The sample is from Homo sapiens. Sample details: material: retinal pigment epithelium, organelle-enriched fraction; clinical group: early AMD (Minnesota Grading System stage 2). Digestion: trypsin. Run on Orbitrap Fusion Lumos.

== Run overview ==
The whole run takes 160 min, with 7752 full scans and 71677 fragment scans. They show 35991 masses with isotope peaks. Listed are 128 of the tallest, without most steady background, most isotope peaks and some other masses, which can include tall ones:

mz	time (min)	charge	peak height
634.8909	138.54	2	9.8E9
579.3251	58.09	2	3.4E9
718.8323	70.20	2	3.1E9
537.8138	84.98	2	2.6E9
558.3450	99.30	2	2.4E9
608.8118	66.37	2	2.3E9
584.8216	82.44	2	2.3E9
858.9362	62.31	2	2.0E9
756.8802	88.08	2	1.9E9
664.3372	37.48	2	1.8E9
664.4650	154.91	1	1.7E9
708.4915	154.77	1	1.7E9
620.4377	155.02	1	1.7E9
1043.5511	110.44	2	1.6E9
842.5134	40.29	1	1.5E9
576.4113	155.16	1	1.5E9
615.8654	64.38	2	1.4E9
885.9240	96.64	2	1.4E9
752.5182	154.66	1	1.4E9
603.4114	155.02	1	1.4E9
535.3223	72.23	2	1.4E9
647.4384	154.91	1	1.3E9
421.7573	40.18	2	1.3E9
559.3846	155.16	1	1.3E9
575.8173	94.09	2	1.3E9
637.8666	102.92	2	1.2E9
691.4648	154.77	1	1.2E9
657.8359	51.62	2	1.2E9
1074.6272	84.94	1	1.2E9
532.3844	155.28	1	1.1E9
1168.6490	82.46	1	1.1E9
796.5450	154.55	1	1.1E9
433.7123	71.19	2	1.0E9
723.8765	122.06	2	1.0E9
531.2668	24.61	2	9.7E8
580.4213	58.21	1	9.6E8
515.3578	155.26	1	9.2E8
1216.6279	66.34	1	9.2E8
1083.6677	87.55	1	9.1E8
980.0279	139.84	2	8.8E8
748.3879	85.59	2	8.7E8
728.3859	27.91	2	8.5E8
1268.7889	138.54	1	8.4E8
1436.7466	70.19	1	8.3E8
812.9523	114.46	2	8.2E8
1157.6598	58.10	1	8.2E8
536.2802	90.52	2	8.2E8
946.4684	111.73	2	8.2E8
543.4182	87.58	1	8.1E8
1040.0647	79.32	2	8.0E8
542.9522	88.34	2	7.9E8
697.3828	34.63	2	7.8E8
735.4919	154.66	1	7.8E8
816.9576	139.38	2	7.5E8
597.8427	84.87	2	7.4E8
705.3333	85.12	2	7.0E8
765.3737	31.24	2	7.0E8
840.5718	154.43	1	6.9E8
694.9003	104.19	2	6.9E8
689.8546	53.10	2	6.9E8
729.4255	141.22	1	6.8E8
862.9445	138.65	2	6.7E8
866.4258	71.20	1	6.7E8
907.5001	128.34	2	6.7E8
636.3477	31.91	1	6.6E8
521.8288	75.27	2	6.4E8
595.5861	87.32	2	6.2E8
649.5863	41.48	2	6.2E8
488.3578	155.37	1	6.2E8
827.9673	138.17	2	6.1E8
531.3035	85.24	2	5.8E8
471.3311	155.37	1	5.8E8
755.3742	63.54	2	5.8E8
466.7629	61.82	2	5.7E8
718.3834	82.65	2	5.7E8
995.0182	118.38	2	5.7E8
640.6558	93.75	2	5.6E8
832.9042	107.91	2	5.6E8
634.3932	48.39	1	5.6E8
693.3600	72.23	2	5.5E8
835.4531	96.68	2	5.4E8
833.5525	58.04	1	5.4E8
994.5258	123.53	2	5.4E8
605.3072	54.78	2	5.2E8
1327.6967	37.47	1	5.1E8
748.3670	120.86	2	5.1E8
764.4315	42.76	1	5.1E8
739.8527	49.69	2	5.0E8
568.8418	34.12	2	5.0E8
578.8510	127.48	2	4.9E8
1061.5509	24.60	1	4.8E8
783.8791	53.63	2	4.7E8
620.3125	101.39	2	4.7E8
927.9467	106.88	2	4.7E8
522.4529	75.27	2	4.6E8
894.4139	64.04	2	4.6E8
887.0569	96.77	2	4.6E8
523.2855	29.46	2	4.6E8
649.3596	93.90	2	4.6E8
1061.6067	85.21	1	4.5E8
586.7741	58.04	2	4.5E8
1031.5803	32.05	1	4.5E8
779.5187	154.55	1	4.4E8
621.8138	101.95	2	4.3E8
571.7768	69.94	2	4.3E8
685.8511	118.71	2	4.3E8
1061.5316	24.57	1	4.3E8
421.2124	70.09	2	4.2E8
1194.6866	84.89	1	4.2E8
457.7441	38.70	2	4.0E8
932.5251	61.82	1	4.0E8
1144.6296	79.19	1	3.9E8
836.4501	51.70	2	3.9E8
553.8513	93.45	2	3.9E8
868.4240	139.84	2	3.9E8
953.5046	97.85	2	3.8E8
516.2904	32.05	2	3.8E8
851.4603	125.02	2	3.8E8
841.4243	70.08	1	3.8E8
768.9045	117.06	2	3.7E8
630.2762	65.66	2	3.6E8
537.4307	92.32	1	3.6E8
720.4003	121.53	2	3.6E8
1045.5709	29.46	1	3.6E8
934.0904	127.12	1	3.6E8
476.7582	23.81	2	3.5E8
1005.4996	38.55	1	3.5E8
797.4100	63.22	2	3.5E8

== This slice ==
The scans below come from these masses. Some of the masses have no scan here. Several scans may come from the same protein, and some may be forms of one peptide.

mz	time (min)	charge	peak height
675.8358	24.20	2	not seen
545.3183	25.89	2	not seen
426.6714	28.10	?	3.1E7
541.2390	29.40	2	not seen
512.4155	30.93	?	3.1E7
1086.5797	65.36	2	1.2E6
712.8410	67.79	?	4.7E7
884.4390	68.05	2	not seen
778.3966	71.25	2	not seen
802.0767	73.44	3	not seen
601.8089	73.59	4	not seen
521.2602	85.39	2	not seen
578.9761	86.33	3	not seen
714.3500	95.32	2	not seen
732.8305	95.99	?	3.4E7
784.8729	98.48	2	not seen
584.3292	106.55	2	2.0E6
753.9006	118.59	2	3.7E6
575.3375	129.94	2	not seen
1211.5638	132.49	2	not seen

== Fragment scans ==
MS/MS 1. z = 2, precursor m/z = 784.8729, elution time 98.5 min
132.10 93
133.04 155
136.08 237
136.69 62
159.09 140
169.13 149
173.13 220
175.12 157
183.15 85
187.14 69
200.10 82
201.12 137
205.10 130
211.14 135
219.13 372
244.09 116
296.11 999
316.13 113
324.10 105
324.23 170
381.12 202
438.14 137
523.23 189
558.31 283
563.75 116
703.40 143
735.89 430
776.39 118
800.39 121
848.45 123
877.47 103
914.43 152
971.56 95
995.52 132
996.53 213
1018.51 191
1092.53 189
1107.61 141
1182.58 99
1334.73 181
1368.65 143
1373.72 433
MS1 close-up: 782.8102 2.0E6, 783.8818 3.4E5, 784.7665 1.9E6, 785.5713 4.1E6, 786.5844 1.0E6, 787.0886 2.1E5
Peptide matches:
1. C[Carbamidomethyl]YGGLWEKDQLSI - confident
From: Inositol polyphosphate 5-phosphatase K (INPP5K, Q9BT40)
Peak identities:
y_1 +I 132.10
y_2 +S 219.13
y_6 703.40
y_8 +WE 1018.51
b_2 +C[Carbamidomethyl]Y 324.10
b_3 +G 381.12
b_4 +G 438.14
y_2-H2O 201.12
a_1 133.04
a_2 296.11
immonium Y 136.08
immonium W 159.09

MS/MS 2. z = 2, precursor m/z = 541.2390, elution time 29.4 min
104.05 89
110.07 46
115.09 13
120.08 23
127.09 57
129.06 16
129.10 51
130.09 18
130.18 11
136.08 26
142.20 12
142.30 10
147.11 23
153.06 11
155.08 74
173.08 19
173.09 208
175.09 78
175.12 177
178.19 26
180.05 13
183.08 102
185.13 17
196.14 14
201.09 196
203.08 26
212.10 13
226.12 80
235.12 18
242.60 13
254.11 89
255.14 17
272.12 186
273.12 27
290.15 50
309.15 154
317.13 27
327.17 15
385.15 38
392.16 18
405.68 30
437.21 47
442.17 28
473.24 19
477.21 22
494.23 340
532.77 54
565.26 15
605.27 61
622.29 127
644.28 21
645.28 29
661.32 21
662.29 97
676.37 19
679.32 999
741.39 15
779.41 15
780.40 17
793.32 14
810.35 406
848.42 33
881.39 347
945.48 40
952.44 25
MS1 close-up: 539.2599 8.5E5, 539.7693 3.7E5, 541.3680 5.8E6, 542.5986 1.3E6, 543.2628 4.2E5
Peptide matches:
1. EAAMGQGFDR - confident
From: Carnitine O-palmitoyltransferase 2, mitochondrial (CPT2, P23786)
Peak identities:
y_1 +R 175.12
y_2 +D 290.15
y_3 +F 437.21
y_4 +G 494.23
y_5 +Q 622.29
y_6 +G 679.32
y_7 +M 810.35
y_7^2 405.68
y_8 +A 881.39
y_9 +A 952.44
b_2 +EA 201.09
b_3 +A 272.12
y_2-NH3 273.12
y_4-NH3 477.21
y_5-NH3 605.27
y_6-NH3 662.29
y_7-NH3 793.32
b_2-H2O 183.08
b_3-H2O 254.11
b_4-H2O 385.15
b_5-H2O 442.17
a_2 173.09
AM-CO internal 175.09
AM internal 203.08
MGQ internal 317.13
immonium M 104.05
immonium F 120.08

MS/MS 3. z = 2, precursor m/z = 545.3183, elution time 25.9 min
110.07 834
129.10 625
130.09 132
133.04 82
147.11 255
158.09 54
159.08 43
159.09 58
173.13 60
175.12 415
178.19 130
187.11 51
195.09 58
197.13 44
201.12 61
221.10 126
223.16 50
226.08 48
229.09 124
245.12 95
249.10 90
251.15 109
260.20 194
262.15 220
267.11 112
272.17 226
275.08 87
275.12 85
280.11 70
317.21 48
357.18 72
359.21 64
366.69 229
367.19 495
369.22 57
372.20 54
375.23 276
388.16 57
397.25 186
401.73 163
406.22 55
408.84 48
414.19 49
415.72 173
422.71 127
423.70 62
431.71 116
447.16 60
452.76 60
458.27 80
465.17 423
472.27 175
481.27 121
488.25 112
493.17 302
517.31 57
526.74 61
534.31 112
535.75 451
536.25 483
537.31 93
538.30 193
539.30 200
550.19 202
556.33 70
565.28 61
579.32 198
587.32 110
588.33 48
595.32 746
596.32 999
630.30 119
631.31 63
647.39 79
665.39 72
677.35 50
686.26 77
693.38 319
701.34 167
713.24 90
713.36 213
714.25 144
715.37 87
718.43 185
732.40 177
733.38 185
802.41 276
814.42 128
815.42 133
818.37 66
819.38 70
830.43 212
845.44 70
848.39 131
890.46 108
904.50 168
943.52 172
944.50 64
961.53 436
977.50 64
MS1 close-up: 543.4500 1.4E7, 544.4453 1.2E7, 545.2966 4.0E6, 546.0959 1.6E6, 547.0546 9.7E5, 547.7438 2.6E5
Peptide matches:
1. KGWALHHLK - confident
From: Protein disulfide isomerase CRELD1 (CRELD1, Q96HD1)
Peak identities:
y_1 +K 147.11
y_2 +L 260.20
y_3 +H 397.25
y_4 +H 534.31
y_5 +L 647.39
y_6 +A 718.43
y_7 +W 904.50
y_7^2 452.76
y_8 +G 961.53
y_8^2 481.27
b_3 +KGW 372.20
b_6 +ALH 693.38
b_7 +H 830.43
b_7^2 415.72
b_8 +L 943.52
b_8^2 472.27
y_1-H2O 129.10
y_1-NH3 130.09
y_8-NH3 944.50
b_5-NH3 539.30
a_6 665.39
immonium H 110.07
immonium W 159.09

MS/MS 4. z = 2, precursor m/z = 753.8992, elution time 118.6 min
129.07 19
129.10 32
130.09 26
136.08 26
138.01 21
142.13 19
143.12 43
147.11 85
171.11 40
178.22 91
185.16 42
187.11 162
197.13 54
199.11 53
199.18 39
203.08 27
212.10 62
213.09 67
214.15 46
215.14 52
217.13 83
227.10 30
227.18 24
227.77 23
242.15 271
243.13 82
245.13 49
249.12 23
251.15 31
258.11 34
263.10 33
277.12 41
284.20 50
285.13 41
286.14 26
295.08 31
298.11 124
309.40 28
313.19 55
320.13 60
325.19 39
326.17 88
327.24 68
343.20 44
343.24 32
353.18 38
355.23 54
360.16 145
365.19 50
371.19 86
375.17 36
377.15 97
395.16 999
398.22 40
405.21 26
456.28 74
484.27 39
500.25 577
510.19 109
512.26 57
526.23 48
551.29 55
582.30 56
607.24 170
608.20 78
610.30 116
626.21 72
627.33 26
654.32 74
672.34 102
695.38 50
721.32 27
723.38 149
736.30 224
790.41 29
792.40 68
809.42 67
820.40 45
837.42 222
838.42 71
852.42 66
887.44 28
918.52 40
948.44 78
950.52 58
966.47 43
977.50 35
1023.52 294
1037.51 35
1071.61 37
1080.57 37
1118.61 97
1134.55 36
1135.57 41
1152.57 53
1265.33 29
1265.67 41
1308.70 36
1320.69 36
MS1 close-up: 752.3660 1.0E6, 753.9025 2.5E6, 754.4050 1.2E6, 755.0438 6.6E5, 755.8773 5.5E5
Peptide matches:
1. AGLLEPEVFHLNPA - likely
From: Carnitine O-palmitoyltransferase 2, mitochondrial (CPT2, P23786), if the peptide is right
Peak identities:
y_2 +PA 187.11
y_5 +HLN 551.29
y_9 1023.52
y_9^2 512.26
y_10 +E 1152.57
y_11 +L 1265.67
b_2 +AG 129.07
b_3 +L 242.15
b_4 +L 355.23
b_5 +E 484.27
b_12 1320.69
y_10-H2O 1134.55
a_3 214.15
a_4 327.24
a_5 456.28

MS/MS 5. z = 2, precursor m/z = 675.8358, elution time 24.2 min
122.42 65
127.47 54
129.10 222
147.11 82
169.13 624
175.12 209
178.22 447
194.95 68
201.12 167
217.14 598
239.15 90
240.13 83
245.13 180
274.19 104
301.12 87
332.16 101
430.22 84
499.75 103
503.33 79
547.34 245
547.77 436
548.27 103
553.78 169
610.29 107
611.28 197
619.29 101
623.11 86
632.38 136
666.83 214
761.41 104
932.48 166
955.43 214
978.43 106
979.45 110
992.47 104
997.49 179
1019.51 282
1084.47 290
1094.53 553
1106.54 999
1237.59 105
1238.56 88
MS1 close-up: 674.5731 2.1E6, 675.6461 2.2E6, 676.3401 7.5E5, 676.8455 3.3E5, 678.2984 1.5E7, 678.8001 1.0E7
Peptide matches:
1. LMSSGNEESLRK - confident
From: Carnitine O-palmitoyltransferase 2, mitochondrial (CPT2, P23786)
Peak identities:
y_1 +K 147.11
y_4 +SLR 503.33
y_5 +E 632.38
y_6 +E 761.41
y_8 +GN 932.48
y_9 +S 1019.51
y_10 +S 1106.54
y_10^2 553.78
y_11 +M 1237.59
y_11^2 619.29
b_2 +LM 245.13
b_3 +S 332.16
y_1-H2O 129.10
y_11-H2O^2 610.29
a_2 217.14
precursor-H2O^2 666.83
SL internal 201.12

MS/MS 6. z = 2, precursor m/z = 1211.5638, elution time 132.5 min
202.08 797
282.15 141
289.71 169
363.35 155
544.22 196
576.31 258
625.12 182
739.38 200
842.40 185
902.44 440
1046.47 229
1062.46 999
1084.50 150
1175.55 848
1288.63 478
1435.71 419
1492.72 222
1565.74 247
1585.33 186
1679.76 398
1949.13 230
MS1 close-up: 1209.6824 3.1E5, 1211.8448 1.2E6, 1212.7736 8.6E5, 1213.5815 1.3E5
Peptide matches:
1. SNIPTTEDEFLLC[Carbamidomethyl]YYSNSLR - probable
From: Inositol polyphosphate 5-phosphatase K (INPP5K, Q9BT40)
Peak identities:
y_5 576.31
y_6 +Y 739.38
y_7 +Y 902.44
y_8 +C[Carbamidomethyl] 1062.46
y_9 +L 1175.55
y_10 +L 1288.63
y_11 +F 1435.71
y_13 +DE 1679.76
b_2 +SN 202.08
PTTED internal 544.22

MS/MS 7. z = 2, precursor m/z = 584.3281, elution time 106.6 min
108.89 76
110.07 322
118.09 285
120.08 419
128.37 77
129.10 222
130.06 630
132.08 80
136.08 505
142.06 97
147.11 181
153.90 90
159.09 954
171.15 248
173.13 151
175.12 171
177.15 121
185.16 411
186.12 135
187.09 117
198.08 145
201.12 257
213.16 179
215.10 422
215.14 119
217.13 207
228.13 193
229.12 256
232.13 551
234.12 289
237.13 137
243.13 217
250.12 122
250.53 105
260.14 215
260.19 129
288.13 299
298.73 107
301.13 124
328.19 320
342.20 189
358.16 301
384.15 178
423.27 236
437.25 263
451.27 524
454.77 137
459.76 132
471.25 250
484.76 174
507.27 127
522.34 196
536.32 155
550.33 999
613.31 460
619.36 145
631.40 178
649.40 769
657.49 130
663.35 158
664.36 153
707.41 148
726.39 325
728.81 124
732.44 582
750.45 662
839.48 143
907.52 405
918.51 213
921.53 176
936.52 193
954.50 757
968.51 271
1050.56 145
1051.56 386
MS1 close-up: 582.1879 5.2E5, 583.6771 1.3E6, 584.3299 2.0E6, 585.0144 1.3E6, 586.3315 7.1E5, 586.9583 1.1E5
Peptide matches:
1. LSIHVVTWNV - confident
From: Inositol polyphosphate 5-phosphatase K (INPP5K, Q9BT40)
Peak identities:
y_1 +V 118.09
y_2 +N 232.13
b_2 +LS 201.12
b_4 +IH 451.27
b_5 +V 550.33
b_6 +V 649.40
b_7 +T 750.45
b_8 +W 936.52
b_9 +N 1050.56
y_2-NH3 215.10
b_6-H2O 631.40
b_7-H2O 732.44
b_8-H2O 918.51
b_8-H2O^2 459.76
a_2 173.13
a_4 423.27
a_5 522.34
immonium H 110.07
immonium W 159.09

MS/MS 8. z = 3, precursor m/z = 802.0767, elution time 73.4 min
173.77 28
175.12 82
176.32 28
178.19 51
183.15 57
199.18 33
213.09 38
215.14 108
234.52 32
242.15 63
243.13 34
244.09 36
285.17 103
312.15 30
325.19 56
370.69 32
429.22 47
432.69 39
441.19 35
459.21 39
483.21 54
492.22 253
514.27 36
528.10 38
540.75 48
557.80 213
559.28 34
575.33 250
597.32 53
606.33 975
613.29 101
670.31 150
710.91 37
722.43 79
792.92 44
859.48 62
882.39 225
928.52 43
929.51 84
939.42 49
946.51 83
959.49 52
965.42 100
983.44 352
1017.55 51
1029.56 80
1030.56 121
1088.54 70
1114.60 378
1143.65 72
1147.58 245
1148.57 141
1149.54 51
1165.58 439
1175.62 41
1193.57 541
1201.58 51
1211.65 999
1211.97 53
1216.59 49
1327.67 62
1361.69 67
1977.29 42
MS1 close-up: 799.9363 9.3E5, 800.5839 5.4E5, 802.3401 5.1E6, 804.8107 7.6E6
Peptide matches:
1. RQPC[Carbamidomethyl]AGPDTPIPPASHFSLSLR - confident
From: Inositol polyphosphate 5-phosphatase K (INPP5K, Q9BT40)
Peak identities:
y_1 +R 175.12
y_7 859.48
y_8 +S 946.51
y_9 +A 1017.55
y_10 +P 1114.60
y_10^2 557.80
y_11 +P 1211.65
y_11^2 606.33
b_2 +RQ 285.17
b_5 +PC[Carbamidomethyl]A 613.29
b_6 +G 670.31
b_8 +PD 882.39
b_9 +T 983.44
b_9^2 492.22
b_10^2 +P 540.75
b_11 +I 1193.57
y_11-H2O^2 597.32
b_8-H2O^2 432.69
b_9-H2O 965.42
b_9-H2O^2 483.21
a_11 1165.58
PD internal 213.09

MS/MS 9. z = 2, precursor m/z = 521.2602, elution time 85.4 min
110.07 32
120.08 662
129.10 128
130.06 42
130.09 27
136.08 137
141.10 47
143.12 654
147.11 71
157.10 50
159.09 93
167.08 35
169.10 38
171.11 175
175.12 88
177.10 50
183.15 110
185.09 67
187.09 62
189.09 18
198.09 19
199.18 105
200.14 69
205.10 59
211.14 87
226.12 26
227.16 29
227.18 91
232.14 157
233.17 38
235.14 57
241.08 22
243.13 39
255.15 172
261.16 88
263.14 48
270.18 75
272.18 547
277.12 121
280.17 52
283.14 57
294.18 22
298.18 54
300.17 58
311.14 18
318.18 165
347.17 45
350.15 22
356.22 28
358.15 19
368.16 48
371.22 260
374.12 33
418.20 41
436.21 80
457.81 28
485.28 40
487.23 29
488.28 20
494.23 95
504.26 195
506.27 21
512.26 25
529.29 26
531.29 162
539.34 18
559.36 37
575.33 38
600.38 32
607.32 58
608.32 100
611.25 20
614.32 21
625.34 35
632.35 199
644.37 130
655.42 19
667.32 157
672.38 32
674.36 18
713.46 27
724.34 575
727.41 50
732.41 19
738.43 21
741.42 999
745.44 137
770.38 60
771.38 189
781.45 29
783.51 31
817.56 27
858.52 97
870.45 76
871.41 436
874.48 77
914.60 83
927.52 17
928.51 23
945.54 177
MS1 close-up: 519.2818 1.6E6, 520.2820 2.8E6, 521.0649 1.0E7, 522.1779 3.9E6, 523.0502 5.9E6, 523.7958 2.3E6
Peptide matches:
1. GLFGYWGNK - confident
From: Inositol polyphosphate 5-phosphatase K (INPP5K, Q9BT40)
Peak identities:
y_1 +K 147.11
y_2 +N 261.16
y_4 +WG 504.26
y_5 +Y 667.32
y_7 +FG 871.41
y_7^2 436.21
b_2 +GL 171.11
b_3 +F 318.18
b_6 +GYW 724.34
y_1-H2O 129.10
y_1-NH3 130.09
y_4-NH3 487.23
b_3-H2O 300.17
a_2 143.12
WGN internal 358.15
FGY internal 368.16
immonium F 120.08
immonium Y 136.08
immonium W 159.09

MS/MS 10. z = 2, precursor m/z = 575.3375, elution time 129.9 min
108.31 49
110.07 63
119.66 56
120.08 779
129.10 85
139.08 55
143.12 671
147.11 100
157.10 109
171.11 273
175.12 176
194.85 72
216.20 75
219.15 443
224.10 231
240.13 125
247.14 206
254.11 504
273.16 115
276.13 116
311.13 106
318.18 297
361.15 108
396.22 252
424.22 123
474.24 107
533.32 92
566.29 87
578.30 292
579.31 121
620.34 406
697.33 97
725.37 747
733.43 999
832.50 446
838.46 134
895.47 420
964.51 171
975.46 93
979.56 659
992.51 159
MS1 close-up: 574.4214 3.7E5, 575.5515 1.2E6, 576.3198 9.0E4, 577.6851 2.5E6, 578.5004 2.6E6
Peptide matches:
1. AVFVLSC[Carbamidomethyl]LLK - confident
From: Sec1 family domain-containing protein 2 (SCFD2, Q8WU76)
Peak identities:
y_1 +K 147.11
y_4 +C[Carbamidomethyl]LL 533.32
y_5 +S 620.34
y_6 +L 733.43
y_7 +V 832.50
y_8 +F 979.56
b_2 +AV 171.11
b_3 +F 318.18
y_1-H2O 129.10
a_2 143.12
VF-CO internal 219.15
VF internal 247.14
LSC[Carbamidomethyl] internal 361.15
LSC[Carbamidomethyl]L internal 474.24
immonium F 120.08

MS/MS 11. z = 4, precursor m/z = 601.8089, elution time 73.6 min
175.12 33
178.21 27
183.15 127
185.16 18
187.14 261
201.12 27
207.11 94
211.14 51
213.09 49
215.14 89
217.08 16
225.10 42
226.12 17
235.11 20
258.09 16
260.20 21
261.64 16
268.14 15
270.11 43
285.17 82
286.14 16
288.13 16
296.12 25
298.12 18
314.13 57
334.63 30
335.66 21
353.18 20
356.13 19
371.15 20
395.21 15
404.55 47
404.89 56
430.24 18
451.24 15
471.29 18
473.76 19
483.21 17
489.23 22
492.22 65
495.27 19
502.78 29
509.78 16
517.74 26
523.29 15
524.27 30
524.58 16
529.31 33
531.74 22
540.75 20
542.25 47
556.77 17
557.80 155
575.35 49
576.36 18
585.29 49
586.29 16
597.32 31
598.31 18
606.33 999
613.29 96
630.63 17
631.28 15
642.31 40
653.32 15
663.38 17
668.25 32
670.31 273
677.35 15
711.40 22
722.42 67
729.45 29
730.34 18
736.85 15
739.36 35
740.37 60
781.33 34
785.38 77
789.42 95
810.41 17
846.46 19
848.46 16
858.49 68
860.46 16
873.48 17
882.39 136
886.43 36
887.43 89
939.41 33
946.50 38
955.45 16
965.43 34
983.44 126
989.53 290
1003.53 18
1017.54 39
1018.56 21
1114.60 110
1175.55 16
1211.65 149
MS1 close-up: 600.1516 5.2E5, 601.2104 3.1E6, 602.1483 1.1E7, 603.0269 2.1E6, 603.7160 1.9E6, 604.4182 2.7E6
Same neutral mass as scan 8, in a different charge state and at about the same time. Recurring here: scan 8's b_10^2, y_1, y_8, y_9, y_10, y_10^2, y_11 and y_11^2.
Peptide matches:
1. RQPC[Carbamidomethyl]AGPDTPIPPASHFSLSLR - confident
From: Inositol polyphosphate 5-phosphatase K (INPP5K, Q9BT40)
Peak identities:
y_1 +R 175.12
y_5 575.35
y_6 +F 722.42
y_7^2 +H 430.24
y_8 +S 946.50
y_8^2 473.76
y_9 +A 1017.54
y_10 +P 1114.60
y_10^2 557.80
y_11 +P 1211.65
y_11^2 606.33
y_11^3 404.55
y_13^2 +PI 711.40
b_2 +RQ 285.17
b_4 +PC[Carbamidomethyl] 542.25
b_5 +A 613.29
b_6 +G 670.31
b_6^2 335.66
b_8 +PD 882.39
b_9 +T 983.44
b_9^2 492.22
b_10^2 +P 540.75
y_4-NH3 471.29
y_11-H2O^2 597.32
b_2-NH3 268.14
b_9-H2O 965.43
b_9-H2O^2 483.21
b_10-H2O^2 531.74
b_11-H2O 1175.55
a_5 585.29
a_6 642.31
PI-CO internal 183.15
SL internal 201.12
FS-CO internal 207.11
PI internal 211.14
PD internal 213.09
DT internal 217.08
SH internal 225.10
FS internal 235.11
PC[Carbamidomethyl] internal 258.09
GPD internal 270.11
PDT-H2O internal 296.12
PDT internal 314.13
PPAS internal 353.18
GPDT internal 371.15
y_11^3 13C 404.89

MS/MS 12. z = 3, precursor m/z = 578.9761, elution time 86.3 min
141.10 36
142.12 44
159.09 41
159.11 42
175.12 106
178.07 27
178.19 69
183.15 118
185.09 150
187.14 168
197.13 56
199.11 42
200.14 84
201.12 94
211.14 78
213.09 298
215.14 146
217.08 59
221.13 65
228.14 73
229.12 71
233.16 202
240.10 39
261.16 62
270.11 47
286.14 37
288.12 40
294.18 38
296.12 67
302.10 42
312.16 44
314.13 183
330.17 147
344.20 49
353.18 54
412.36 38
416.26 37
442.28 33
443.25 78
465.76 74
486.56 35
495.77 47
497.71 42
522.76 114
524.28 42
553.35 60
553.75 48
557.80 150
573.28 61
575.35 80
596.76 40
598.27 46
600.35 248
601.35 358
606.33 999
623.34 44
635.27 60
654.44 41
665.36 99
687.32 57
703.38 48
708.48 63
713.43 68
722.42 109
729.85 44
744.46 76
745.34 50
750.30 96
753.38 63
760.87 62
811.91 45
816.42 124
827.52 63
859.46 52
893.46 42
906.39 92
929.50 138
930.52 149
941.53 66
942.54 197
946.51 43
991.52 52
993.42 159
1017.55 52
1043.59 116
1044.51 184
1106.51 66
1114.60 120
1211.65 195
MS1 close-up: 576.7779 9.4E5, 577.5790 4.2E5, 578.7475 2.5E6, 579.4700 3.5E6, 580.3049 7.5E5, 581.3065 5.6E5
Compared with scan 11, the neutral mass is about 669.30 Da lighter. Recurring here: that scan's y_5, y_6, y_8, y_9, y_10, y_10^2, y_11 and y_11^2. Moved by the same mass: scan 11's b_8 to 213.09 (b_2 here), b_9 to 314.13 (b_3 here).
Peptide matches:
1. PDTPIPPASHFSLSLR - confident
From: Inositol polyphosphate 5-phosphatase K (INPP5K, Q9BT40)
Peak identities:
y_1 +R 175.12
y_5 575.35
y_6 +F 722.42
y_8 +SH 946.51
y_9 +A 1017.55
y_10 +P 1114.60
y_10^2 557.80
y_11 +P 1211.65
y_11^2 606.33
b_2 +PD 213.09
b_3 +T 314.13
b_5 +PI 524.28
b_3-H2O 296.12
a_2 185.09
a_3 286.14
PPAS internal 353.18

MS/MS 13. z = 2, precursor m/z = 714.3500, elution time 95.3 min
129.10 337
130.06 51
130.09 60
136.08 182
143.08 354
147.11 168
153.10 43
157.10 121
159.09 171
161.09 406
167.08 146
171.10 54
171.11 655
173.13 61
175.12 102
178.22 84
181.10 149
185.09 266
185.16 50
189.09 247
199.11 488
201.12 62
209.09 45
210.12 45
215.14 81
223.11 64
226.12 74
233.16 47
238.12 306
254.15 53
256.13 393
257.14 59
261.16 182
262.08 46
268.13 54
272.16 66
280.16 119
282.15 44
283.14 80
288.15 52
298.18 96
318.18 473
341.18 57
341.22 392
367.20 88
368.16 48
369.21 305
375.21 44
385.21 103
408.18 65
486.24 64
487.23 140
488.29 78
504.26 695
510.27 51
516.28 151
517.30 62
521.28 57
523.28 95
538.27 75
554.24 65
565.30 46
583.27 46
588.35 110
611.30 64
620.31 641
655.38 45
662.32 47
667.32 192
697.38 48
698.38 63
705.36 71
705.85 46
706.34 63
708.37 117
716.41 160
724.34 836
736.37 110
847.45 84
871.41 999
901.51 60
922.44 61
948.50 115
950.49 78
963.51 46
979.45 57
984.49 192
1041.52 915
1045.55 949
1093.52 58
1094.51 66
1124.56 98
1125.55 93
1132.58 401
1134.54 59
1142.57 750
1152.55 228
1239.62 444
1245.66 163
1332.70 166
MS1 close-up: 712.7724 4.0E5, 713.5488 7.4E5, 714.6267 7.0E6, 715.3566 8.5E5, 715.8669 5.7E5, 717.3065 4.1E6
Relative to scan 9, the neutral mass is about 386.18 Da heavier. The peaks in common include that scan's y_1, y_2, y_4, y_5 and y_7.
Peptide matches:
1. STPTGLFGYWGNK - confident
From: Inositol polyphosphate 5-phosphatase K (INPP5K, Q9BT40)
Peak identities:
y_1 +K 147.11
y_2 +N 261.16
y_3 +G 318.18
y_4 +W 504.26
y_5 +Y 667.32
y_6 +G 724.34
y_7 +F 871.41
y_8 +L 984.49
y_9 +G 1041.52
y_10 +T 1142.57
y_11 +P 1239.62
y_11^2 620.31
b_2 +ST 189.09
y_1-H2O 129.10
y_1-NH3 130.09
y_4-H2O 486.24
y_4-NH3 487.23
y_10-H2O 1124.56
y_10-NH3 1125.55
y_11-H2O^2 611.30
b_3-H2O 268.13
a_2 161.09
GL internal 171.11
TP-H2O internal 181.10
TP internal 199.11
PTG-H2O internal 238.12
TGL-H2O internal 254.15
PTG internal 256.13
TGL internal 272.16
FGY internal 368.16
PTGL internal 369.21
PTGLF internal 516.28
FGYW internal 554.24
immonium Y 136.08
immonium W 159.09

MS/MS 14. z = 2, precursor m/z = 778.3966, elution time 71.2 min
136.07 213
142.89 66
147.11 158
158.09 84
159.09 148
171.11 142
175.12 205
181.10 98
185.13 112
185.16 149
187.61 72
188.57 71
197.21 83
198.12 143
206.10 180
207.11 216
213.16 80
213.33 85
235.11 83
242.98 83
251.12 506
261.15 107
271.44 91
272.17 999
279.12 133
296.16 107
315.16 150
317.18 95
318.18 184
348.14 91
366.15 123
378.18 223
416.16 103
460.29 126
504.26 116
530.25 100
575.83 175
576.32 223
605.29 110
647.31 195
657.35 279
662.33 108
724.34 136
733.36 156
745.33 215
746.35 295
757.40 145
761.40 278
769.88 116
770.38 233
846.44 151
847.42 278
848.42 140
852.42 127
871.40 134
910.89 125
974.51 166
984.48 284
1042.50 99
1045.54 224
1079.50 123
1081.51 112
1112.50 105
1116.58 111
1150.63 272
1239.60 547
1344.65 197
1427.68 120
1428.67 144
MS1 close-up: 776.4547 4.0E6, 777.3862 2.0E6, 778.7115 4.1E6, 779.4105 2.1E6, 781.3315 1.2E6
Against scan 13, this peptide measures about 128.09 Da heavier. Shared peaks include scan 13's y_1, y_2, y_3, y_4, y_6, y_7, y_8 and y_11. Moved by the same mass: that scan's b_2 to 317.18 (b_3 here).
Peptide matches:
1. KSTPTGLFGYWGNK - confident
From: Inositol polyphosphate 5-phosphatase K (INPP5K, Q9BT40)
Peak identities:
y_1 +K 147.11
y_2 +N 261.15
y_3 +G 318.18
y_4 +W 504.26
y_6 +GY 724.34
y_7 +F 871.40
y_8 +L 984.48
y_11 +PTG 1239.60
y_13 +ST 1427.68
b_3 +KST 317.18
y_12-NH3^2 662.33
b_2-H2O 198.12
precursor-NH3^2 769.88
immonium Y 136.07
immonium W 159.09
y_13 13C 1428.67

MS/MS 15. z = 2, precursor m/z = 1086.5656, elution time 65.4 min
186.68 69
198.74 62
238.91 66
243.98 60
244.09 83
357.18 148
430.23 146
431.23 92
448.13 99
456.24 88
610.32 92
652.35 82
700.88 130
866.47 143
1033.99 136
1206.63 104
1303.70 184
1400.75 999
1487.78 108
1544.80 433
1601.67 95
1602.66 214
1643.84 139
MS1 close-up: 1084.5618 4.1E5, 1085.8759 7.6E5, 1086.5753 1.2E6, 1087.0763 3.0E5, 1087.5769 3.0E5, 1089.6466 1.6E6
Peptide matches:
1. GSLAEAVGSPPPAATPTPTPPTR - probable
From: Epsin-1 (EPN1, Q9Y6I3)
Peak identities:
y_8 866.47
y_12 1206.63
y_13 +P 1303.70
y_13^2 652.35
y_14 +P 1400.75
y_14^2 700.88
y_15 +S 1487.78
y_16 +G 1544.80
y_17 +V 1643.84
b_7-H2O 610.32
EAVG internal 357.18

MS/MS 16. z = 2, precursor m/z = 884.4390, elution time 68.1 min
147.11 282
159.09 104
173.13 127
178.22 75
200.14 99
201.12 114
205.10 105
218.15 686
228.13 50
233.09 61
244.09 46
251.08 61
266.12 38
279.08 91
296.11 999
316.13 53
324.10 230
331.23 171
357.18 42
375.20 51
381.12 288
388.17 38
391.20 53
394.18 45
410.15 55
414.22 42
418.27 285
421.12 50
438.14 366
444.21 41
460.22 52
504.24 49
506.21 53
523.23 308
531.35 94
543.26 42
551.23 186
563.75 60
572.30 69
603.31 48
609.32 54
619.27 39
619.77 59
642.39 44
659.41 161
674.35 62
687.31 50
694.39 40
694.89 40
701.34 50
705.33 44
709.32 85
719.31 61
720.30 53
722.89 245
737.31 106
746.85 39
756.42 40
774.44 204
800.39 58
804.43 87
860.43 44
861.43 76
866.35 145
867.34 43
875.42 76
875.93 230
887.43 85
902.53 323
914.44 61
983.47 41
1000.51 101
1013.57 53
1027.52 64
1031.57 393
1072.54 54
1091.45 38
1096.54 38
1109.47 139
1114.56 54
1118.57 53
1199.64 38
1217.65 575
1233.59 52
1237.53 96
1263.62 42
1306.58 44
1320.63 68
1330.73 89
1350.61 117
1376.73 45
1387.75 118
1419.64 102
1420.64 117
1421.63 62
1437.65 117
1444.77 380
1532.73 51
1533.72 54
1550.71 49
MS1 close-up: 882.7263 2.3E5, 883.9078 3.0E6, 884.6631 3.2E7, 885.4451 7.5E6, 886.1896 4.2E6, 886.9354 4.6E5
Relative to scan 1, the neutral mass is about 199.13 Da heavier. Recurring here: that scan's b_2, b_3 and b_4. Shifted by that mass: that scan's y_1 to 331.23 (y_3 here), y_2 to 418.27 (y_4 here), y_6 to 902.53 (y_8 here), y_8 to 1217.65 (y_10 here).
Peptide matches:
1. C[Carbamidomethyl]YGGLWEKDQLSIAK - confident
From: Inositol polyphosphate 5-phosphatase K (INPP5K, Q9BT40)
Peak identities:
y_1 +K 147.11
y_2 +A 218.15
y_3 +I 331.23
y_4 +S 418.27
y_5 +L 531.35
y_6 +Q 659.41
y_7 +D 774.44
y_8 +K 902.53
y_9 +E 1031.57
y_10 +W 1217.65
y_10^2 609.32
y_11 +L 1330.73
y_12 +G 1387.75
y_12^2 694.39
y_13 +G 1444.77
y_13^2 722.89
y_14^2 +Y 804.43
b_2 +C[Carbamidomethyl]Y 324.10
b_3 +G 381.12
b_4 +G 438.14
b_5 +L 551.23
b_6 +W 737.31
b_7 +E 866.35
b_9 +KD 1109.47
b_10 +Q 1237.53
b_10^2 619.27
b_11 +L 1350.61
b_12 +S 1437.65
y_2-H2O 200.14
y_2-NH3 201.12
y_6-NH3 642.39
y_7-H2O 756.42
y_9-H2O 1013.57
y_10-H2O 1199.64
b_9-H2O 1091.45
b_12-H2O 1419.64
b_13-H2O 1532.73
a_2 296.11
a_4 410.15
a_5 523.23
a_6 709.32
precursor-H2O^2 875.42
precursor-NH3^2 875.93
GGL internal 228.13
DQ internal 244.09
WE internal 316.13
DQL internal 357.18
YGGL internal 391.20
GGLW internal 414.22
immonium W 159.09
y_12^2 13C 694.89
b_12-H2O 13C 1420.64
b_13-H2O 13C 1533.72

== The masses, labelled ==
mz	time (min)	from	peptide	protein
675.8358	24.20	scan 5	LMSSGNEESLRK	CPT2
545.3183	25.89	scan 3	KGWALHHLK	CRELD1
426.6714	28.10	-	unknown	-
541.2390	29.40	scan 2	EAAMGQGFDR	CPT2
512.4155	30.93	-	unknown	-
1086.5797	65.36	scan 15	GSLAEAVGSPPPAATPTPTPPTR	EPN1
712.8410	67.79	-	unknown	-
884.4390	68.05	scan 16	C[Carbamidomethyl]YGGLWEKDQLSIAK	INPP5K
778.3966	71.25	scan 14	KSTPTGLFGYWGNK	INPP5K
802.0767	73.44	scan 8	RQPC[Carbamidomethyl]AGPDTPIPPASHFSLSLR	INPP5K
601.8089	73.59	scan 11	RQPC[Carbamidomethyl]AGPDTPIPPASHFSLSLR	INPP5K
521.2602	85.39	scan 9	GLFGYWGNK	INPP5K
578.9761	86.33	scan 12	PDTPIPPASHFSLSLR	INPP5K
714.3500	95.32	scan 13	STPTGLFGYWGNK	INPP5K
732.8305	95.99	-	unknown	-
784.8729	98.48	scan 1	C[Carbamidomethyl]YGGLWEKDQLSI	INPP5K
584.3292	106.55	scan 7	LSIHVVTWNV	INPP5K
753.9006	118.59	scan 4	AGLLEPEVFHLNPA (uncertain)	CPT2, if the peptide is right
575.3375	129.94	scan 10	AVFVLSC[Carbamidomethyl]LLK	SCFD2
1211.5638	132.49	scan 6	SNIPTTEDEFLLC[Carbamidomethyl]YYSNSLR	INPP5K

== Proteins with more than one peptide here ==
- Scans 1, 6, 7, 8, 9, 11, 12, 13, 14 and 16: 9 peptides of Inositol polyphosphate 5-phosphatase K (INPP5K, Q9BT40). These scans cover residues 14-23, 116-129, 213-227, 277-298 and 401-420 of its 448 residues.
- Scans 2 and 5: 2 peptides of Carnitine O-palmitoyltransferase 2, mitochondrial (CPT2, P23786). These scans cover residues 306-317 and 545-554 of its 658 residues. Scan 4 may belong here too.